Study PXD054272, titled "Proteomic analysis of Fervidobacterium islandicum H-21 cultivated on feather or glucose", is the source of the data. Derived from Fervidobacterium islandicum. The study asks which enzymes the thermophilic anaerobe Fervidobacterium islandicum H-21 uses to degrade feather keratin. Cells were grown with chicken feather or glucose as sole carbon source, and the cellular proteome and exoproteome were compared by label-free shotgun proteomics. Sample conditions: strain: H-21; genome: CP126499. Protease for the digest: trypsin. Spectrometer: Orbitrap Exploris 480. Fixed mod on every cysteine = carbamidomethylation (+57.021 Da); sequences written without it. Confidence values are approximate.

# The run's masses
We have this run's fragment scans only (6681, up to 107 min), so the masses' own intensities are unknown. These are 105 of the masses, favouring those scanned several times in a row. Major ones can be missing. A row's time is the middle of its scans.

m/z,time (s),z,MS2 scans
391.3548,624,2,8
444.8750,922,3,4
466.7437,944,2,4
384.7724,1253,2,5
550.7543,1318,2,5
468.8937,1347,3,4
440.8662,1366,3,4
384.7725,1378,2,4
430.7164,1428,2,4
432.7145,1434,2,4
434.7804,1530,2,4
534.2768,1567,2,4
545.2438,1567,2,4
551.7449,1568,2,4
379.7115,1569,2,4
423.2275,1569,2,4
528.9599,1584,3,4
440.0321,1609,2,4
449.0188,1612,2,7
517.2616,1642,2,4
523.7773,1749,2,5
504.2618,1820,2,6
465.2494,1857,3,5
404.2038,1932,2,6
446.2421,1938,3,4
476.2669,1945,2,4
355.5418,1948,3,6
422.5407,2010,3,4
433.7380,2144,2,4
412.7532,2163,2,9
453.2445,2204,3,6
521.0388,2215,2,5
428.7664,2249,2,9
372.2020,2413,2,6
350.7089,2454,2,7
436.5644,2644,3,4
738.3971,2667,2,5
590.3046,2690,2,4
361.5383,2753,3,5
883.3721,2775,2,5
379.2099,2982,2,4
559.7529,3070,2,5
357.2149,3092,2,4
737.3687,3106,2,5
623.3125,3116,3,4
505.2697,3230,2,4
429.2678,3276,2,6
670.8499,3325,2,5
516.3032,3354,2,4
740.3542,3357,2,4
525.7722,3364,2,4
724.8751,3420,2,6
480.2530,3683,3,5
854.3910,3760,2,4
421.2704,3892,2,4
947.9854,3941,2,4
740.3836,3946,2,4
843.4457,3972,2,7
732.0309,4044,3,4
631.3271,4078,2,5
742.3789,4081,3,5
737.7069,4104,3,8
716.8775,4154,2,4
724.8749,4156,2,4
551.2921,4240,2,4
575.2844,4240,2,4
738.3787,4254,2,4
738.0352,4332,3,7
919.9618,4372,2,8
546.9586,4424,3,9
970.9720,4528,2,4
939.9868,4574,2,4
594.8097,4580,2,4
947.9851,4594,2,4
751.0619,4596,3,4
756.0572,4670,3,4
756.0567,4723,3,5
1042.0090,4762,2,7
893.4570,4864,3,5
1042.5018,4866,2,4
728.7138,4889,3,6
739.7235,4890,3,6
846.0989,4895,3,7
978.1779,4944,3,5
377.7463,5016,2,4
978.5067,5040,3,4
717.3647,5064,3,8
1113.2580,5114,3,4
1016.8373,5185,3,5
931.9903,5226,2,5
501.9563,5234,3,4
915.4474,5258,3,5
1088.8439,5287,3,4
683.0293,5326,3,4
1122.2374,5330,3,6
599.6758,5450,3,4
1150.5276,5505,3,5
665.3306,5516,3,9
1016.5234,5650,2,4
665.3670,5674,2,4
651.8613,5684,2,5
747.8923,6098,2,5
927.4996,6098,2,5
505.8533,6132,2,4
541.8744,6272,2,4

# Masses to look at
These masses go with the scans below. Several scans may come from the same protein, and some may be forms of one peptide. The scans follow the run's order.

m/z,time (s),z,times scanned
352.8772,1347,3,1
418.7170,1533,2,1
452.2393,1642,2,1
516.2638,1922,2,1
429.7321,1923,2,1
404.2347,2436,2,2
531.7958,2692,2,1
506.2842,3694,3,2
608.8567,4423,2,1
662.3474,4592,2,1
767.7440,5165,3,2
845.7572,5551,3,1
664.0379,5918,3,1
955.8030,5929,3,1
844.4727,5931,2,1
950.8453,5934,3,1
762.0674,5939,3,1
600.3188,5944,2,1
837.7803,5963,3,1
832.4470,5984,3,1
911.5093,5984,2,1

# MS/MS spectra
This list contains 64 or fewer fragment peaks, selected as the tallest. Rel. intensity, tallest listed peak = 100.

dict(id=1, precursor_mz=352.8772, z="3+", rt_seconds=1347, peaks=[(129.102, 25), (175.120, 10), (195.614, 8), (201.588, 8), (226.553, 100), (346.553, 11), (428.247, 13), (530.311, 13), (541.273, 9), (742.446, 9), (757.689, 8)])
Proposed peptide: ADKLVNQLR, 0.99
Ion assignments:
175.120 → y1
428.247 → b4
530.311 → y4
742.446 → y6

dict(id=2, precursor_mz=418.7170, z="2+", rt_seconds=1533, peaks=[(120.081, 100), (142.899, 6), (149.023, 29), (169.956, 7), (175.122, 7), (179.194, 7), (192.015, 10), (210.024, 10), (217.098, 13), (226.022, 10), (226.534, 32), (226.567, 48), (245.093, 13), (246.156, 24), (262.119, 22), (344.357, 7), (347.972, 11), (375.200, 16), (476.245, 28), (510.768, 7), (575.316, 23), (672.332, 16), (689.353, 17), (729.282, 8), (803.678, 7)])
Proposed peptide: FNVTEAR, 0.99
Ion assignments:
120.081 → imm F
175.122 → y1
245.093 → b2-NH3
246.156 → y2
262.119 → b2
375.200 → y3
476.245 → y4
575.316 → y5
672.332 → y6-NH3
689.353 → y6

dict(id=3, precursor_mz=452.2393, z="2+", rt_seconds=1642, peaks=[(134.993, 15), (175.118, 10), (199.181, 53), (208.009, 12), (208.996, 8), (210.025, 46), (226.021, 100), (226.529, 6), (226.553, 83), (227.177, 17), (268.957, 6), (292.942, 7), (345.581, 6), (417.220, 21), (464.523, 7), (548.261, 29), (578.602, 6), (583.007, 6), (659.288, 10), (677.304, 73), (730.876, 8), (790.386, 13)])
Proposed peptide: IIEMGGAGR, 0.99
Ion assignments:
175.118 → y1
199.181 → a2
227.177 → b2
417.220 → y5
548.261 → y6
659.288 → y7-H2O
677.304 → y7
790.386 → y8

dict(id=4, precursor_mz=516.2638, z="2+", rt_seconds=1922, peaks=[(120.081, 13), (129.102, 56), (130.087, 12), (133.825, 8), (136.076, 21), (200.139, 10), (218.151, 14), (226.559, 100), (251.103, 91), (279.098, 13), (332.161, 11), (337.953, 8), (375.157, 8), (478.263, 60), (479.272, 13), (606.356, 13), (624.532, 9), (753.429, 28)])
Proposed peptide: DYFKPYAK, 0.99
Ion assignments:
120.081 → imm F
129.102 → y1-H2O
130.087 → y1-NH3
136.076 → imm Y
200.139 → y2-H2O
218.151 → y2
251.103 → a2
279.098 → b2
332.161 → internal PYA
478.263 → y4
606.356 → y5
753.429 → y6

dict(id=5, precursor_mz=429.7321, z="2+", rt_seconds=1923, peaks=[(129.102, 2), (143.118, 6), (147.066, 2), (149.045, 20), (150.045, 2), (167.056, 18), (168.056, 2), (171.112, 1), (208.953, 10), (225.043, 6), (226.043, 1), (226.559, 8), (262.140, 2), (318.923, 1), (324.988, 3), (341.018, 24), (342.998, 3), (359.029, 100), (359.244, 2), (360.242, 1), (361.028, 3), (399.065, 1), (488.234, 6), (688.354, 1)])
Proposed peptide: GISIPEDK, 0.50; other, 0.50
Ion assignments:
129.102 → y1-H2O
143.118 → a2
171.112 → b2
262.140 → y2
488.234 → y4
688.354 → y6

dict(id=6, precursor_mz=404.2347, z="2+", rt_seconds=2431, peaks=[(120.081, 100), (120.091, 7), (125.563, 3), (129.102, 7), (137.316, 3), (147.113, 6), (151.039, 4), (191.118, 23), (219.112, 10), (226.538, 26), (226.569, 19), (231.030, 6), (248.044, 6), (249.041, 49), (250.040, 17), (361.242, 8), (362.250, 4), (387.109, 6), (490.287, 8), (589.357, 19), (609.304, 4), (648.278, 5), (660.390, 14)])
Proposed peptide: FAVETLK, 0.99
Ion assignments:
120.081 → imm F
129.102 → y1-H2O
147.113 → y1
191.118 → a2
219.112 → b2
361.242 → y3
490.287 → y4
589.357 → y5
660.390 → y6

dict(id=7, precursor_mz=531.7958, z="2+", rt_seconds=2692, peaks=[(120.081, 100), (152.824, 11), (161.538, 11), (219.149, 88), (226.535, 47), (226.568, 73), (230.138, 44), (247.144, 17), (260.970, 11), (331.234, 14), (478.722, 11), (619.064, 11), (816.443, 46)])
Proposed peptide: FVEAGVEIAK, 0.60; other, 0.40
Ion assignments:
120.081 → imm F
219.149 → a2
247.144 → b2
331.234 → y3
816.443 → y8

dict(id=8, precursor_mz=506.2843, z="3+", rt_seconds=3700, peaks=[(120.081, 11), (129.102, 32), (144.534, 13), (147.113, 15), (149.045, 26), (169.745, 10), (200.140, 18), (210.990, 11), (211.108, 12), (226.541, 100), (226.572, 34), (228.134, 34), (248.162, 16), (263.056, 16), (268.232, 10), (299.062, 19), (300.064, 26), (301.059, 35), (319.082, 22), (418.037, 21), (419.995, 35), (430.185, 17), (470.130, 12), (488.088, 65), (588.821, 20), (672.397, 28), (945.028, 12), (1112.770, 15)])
Proposed peptide: LNLGGFDKPDVLTK, 0.90
Ion assignments:
120.081 → imm F
129.102 → y1-H2O
147.113 → y1
200.140 → a2
211.108 → b2-NH3
228.134 → b2
248.162 → y2
588.821 → y11^2
672.397 → y6

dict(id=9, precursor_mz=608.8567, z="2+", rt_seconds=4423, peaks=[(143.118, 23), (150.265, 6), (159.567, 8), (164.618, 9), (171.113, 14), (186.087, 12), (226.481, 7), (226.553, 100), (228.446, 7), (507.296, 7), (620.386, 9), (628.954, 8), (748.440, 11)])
Proposed peptide: AVGQLGAIFNVK, 0.90
Ion assignments:
143.118 → a2
171.113 → b2
507.296 → y4
620.386 → y5
748.440 → y7

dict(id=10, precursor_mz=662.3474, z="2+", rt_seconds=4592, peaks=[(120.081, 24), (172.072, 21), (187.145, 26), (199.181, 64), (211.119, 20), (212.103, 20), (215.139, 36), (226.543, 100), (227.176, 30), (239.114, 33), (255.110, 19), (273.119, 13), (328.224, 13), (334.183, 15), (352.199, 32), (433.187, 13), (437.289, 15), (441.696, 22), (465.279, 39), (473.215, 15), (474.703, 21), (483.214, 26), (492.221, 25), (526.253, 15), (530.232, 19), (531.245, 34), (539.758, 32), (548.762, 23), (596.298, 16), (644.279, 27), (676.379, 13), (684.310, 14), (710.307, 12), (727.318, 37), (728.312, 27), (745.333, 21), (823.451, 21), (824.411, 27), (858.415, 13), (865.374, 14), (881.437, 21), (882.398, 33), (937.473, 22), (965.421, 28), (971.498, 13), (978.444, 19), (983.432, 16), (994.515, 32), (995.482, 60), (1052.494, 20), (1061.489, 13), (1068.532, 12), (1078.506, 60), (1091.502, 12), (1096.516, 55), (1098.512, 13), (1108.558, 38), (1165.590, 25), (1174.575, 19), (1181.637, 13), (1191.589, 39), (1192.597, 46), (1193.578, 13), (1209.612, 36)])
Proposed peptide: unknown

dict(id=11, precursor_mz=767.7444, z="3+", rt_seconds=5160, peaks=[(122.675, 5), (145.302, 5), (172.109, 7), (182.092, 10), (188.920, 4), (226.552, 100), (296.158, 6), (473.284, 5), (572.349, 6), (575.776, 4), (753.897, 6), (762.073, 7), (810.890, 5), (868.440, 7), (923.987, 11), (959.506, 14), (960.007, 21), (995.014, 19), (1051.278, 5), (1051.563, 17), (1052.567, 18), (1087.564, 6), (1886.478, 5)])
Proposed peptide: QALAALIDRDFICNQVLQGR, 0.90
Ion assignments:
172.109 → a2
182.092 → b2-H2O
296.158 → b3-NH3
473.284 → y4
572.349 → y5
762.073 → parent-NH3^3
810.890 → y13^2
923.987 → y15^2
959.506 → y16^2
960.007 → y16^2 isotope
995.014 → y17^2
1051.563 → y18^2
1087.564 → y9

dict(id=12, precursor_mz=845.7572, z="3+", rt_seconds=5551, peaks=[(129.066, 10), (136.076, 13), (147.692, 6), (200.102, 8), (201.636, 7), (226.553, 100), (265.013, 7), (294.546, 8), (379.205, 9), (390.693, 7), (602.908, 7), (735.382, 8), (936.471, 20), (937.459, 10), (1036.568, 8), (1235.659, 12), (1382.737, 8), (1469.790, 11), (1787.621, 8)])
Proposed peptide: GAAYTTVGDVMSFTETNKLGIFGR, 0.90
Ion assignments:
129.066 → b2
136.076 → imm Y
200.102 → b3
379.205 → y3
735.382 → y13^2
936.471 → y17^2
1235.659 → y11
1382.737 → y12
1469.790 → y13

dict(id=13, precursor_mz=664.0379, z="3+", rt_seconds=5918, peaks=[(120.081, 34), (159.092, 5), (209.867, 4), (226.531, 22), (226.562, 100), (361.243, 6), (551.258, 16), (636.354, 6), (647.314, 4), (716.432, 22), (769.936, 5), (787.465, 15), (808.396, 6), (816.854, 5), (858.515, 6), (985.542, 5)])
Proposed peptide: IGVFEPLTGAFAAGGQLTLK, 0.90
Ion assignments:
120.081 → imm F
361.243 → y3
716.432 → y7
787.465 → y8
858.515 → y9
985.542 → b10

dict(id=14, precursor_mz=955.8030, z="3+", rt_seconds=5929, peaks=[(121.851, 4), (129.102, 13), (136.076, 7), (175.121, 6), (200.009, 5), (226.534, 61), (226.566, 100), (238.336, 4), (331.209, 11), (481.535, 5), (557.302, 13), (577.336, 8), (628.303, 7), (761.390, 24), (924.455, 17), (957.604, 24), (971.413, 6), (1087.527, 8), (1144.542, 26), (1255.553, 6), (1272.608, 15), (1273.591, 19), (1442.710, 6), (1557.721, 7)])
Proposed peptide: TSIKFPFDQMLDGIQGYYGFPEGVR, 0.90
Ion assignments:
136.076 → imm Y
175.121 → y1
331.209 → y3
557.302 → y5
577.336 → b5
628.303 → y11-NH3^2
761.390 → y7
924.455 → y8
1087.527 → y9
1144.542 → y10
1255.553 → y11-NH3
1272.608 → y11
1273.591 → y22-H2O^2
1442.710 → y13
1557.721 → y14

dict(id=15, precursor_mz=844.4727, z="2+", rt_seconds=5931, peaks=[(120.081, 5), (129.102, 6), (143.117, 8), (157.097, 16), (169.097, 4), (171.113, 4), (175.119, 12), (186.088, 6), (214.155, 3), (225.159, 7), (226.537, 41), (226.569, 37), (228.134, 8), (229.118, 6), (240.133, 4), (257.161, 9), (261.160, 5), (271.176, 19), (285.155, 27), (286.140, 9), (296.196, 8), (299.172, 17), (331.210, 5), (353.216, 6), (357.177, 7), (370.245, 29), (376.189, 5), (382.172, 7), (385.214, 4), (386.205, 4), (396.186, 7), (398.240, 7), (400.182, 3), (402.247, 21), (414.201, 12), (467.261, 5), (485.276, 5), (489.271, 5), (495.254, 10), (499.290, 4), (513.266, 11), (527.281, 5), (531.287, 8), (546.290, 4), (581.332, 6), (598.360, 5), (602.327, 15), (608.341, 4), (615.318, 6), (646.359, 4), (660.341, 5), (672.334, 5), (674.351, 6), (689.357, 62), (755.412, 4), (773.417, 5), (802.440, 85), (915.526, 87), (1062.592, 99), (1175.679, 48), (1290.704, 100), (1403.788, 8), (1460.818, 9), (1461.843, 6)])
Proposed peptide: VGAGIDLFILSAEAGVR, 0.99
Ion assignments:
120.081 → imm F
129.102 → a2
143.117 → internal GI-CO
157.097 → b2
171.113 → internal GI
175.119 → y1
186.088 → internal GAG
228.134 → b3
229.118 → internal ID
257.161 → y2-NH3
261.160 → internal LF
285.155 → b4
286.140 → internal GID
299.172 → internal GAGI
331.210 → y3
357.177 → internal AGID
370.245 → a5
376.189 → internal DLF
398.240 → b5
402.247 → y4
489.271 → internal IDLF
495.254 → b6-H2O
513.266 → b6
531.287 → y5
602.327 → y6
608.341 → b7-H2O
672.334 → y7-NH3
689.357 → y7
755.412 → b8-H2O
773.417 → b8
802.440 → y8
915.526 → y9
1062.592 → y10
1175.679 → y11
1290.704 → y12
1403.788 → y13
1460.818 → y14

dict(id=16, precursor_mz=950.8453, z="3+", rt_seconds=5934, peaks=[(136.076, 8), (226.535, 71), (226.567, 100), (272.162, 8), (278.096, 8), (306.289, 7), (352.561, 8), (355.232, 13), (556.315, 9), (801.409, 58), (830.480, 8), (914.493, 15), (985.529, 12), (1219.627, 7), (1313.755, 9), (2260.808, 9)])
Proposed peptide: LIQVYNVSAIIGSYGSSLAIPGSEVANK, 0.60; other, 0.40
Ion assignments:
136.076 → imm Y
272.162 → internal SAI
355.232 → b3
801.409 → y8
830.480 → b7
914.493 → y9
985.529 → y10

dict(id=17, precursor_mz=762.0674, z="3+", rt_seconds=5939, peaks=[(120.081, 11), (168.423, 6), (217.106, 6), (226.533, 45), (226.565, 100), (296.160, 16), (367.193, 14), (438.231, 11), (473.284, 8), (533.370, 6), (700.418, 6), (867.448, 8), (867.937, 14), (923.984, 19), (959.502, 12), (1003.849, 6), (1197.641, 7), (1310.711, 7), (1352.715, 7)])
Relative to scan 11, this peptide measures about 17.03 Da lighter. The peaks in common include scan 11's y4, y15^2 and y16^2.
Proposed peptide: [Gln->pyro-Glu]-QALAALIDRDFICNQVLQGR, 0.90
Ion assignments:
120.081 → imm F
296.160 → b3
367.193 → b4
438.231 → b5
473.284 → y4
700.418 → y6
867.448 → y14^2
923.984 → y15^2
959.502 → y16^2
1197.641 → b11
1310.711 → b12

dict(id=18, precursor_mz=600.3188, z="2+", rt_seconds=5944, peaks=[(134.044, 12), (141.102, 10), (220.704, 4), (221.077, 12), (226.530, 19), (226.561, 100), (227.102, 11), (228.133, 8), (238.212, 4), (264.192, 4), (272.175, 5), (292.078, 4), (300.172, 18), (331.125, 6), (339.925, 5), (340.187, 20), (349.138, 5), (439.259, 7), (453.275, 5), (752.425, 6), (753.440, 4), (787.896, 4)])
Proposed peptide: LWLPEIVQSD, 0.99
Ion assignments:
134.044 → y1
221.077 → y2
272.175 → a2
300.172 → b2
331.125 → y3-H2O
340.187 → internal LPE
349.138 → y3
752.425 → b6

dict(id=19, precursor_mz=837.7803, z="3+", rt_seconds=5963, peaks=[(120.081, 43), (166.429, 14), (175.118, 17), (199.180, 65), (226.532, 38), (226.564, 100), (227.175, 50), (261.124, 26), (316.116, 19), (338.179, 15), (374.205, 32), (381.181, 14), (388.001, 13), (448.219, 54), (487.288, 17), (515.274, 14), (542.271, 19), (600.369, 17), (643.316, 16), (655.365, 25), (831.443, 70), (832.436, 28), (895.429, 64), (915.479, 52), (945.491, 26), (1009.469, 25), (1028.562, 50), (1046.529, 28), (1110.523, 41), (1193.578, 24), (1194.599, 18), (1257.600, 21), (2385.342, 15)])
Proposed peptide: ILAEDLPYIILFTNPM[Oxidation]IEAYR, 0.98
Ion assignments:
120.081 → imm F
175.118 → y1
199.180 → a2
227.175 → b2
261.124 → y4-NH3^2
338.179 → y2
374.205 → internal LPY
448.219 → y7^2
487.288 → internal LPYI
542.271 → b5
600.369 → internal PYIIL
655.365 → b6
895.429 → y7
915.479 → b8
1009.469 → y8
1028.562 → b9
1046.529 → y9-CH4SO
1110.523 → y9
1257.600 → y10

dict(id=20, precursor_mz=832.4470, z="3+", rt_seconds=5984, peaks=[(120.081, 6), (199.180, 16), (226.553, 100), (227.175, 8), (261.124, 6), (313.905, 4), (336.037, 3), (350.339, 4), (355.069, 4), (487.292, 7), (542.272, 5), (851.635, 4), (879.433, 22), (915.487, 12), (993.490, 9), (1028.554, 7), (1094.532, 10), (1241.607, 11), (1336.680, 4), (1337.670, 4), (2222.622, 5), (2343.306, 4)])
Relative to scan 19, this peptide measures about 16.00 Da lighter. Recurring here: scan 19's b2, b5, b8 and b9. Moved by the same mass: scan 19's y7 to 879.433, y8 to 993.490, y9 to 1094.532, y10 to 1241.607.
Proposed peptide: ILAEDLPYIILFTNPMIEAYR, 0.90
Ion assignments:
120.081 → imm F
199.180 → a2
227.175 → b2
261.124 → y4-NH3^2
487.292 → internal LPYI
542.272 → b5
879.433 → y7
915.487 → b8
993.490 → y8
1028.554 → b9
1094.532 → y9
1241.607 → y10
1336.680 → y11-H2O
1337.670 → y11-NH3

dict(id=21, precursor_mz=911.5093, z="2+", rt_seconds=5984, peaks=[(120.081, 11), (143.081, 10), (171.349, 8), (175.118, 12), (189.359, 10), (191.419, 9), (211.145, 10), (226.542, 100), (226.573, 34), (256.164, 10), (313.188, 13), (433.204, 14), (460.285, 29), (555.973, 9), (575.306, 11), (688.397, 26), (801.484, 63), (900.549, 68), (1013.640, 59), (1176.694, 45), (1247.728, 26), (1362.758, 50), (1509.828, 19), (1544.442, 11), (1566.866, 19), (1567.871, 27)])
Proposed peptide: AALGFDAYLVILDAITR, 0.99
Ion assignments:
120.081 → imm F
143.081 → b2
175.118 → y1
256.164 → b3
313.188 → b4
433.204 → internal LGFD
460.285 → y4
575.306 → y5
688.397 → y6
801.484 → y7
900.549 → y8
1013.640 → y9
1176.694 → y10
1247.728 → y11
1362.758 → y12
1509.828 → y13
1566.866 → y14
1567.871 → y14 isotope

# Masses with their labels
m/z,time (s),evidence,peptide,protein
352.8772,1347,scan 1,ADKLVNQLR,ABC transporter substrate-binding protein (A0AAI8CJD4)
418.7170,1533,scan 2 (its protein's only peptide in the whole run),FNVTEAR,ABC transporter substrate-binding protein (A0AAI8GDZ5) (rests on one peptide)
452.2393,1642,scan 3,IIEMGGAGR,DUF3798 domain-containing protein (A0AAI8CMT8)
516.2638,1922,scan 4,DYFKPYAK,FecR domain-containing protein (A0AAI8CJS5)
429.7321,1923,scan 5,GISIPEDK (uncertain),"DUF3798 domain-containing protein (A0AAI8CMT8), if the peptide is right"
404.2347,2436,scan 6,FAVETLK,ABC transporter substrate-binding protein (A0AAI8CM95)
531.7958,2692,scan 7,FVEAGVEIAK (uncertain),"DUF3798 domain-containing protein (A0AAI8CMT8), if the peptide is right"
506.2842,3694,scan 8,LNLGGFDKPDVLTK,FecR domain-containing protein (A0AAI8CJS5)
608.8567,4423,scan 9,AVGQLGAIFNVK,ABC transporter substrate-binding protein (A0AAI8CJD4)
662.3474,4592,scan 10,not assigned,-
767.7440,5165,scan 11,QALAALIDRDFICNQVLQGR,ABC transporter substrate-binding protein (A0AAI8CMD8)
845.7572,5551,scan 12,GAAYTTVGDVMSFTETNKLGIFGR,Uncharacterized protein (A0AAI8CKV6)
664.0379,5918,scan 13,IGVFEPLTGAFAAGGQLTLK,ABC transporter substrate-binding protein (A0AAI8CM95)
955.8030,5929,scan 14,TSIKFPFDQMLDGIQGYYGFPEGVR,ABC transporter substrate-binding protein (A0AAI8CMD8)
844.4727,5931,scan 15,VGAGIDLFILSAEAGVR,Uncharacterized protein (A0AAI8CKV6)
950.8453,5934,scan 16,LIQVYNVSAIIGSYGSSLAIPGSEVANK (uncertain),"ABC transporter substrate-binding protein (A0AAI8CM95), if the peptide is right"
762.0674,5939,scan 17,[Gln->pyro-Glu]-QALAALIDRDFICNQVLQGR,ABC transporter substrate-binding protein (A0AAI8CMD8)
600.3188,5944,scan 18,LWLPEIVQSD,FecR domain-containing protein (A0AAI8CJS5)
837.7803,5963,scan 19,ILAEDLPYIILFTNPM[Oxidation]IEAYR,ABC transporter substrate-binding protein (A0AAI8CMD8)
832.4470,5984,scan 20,ILAEDLPYIILFTNPMIEAYR,ABC transporter substrate-binding protein (A0AAI8CMD8)
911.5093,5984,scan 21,AALGFDAYLVILDAITR,ABC transporter substrate-binding protein (A0AAI8CM95)

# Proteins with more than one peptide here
- Scans 1 and 9: 2 peptides of ABC transporter substrate-binding protein (NA23_03840, A0AAI8CJD4). These scans cover residues 136-147 and 150-158 of its 302 residues.
- Scans 4, 8 and 18: 3 peptides of FecR domain-containing protein (NA23_00060, A0AAI8CJS5). These scans cover residues 64-77, 446-453 and 477-486 of its 725 residues.
- Scans 6, 13 and 21: 3 peptides of ABC transporter substrate-binding protein (NA23_10125, A0AAI8CM95). These scans cover residues 23-42, 146-152 and 299-315 of its 371 residues. Scan 16 may belong here too.
- Scans 11, 14, 17, 19 and 20: 3 peptides of ABC transporter substrate-binding protein (NA23_07355, A0AAI8CMD8). These scans cover residues 340-359 and 556-601 of its 604 residues.
- Scans 12 and 15: 2 peptides of Uncharacterized protein (NA23_03435, A0AAI8CKV6). These scans cover residues 88-128 of its 155 residues.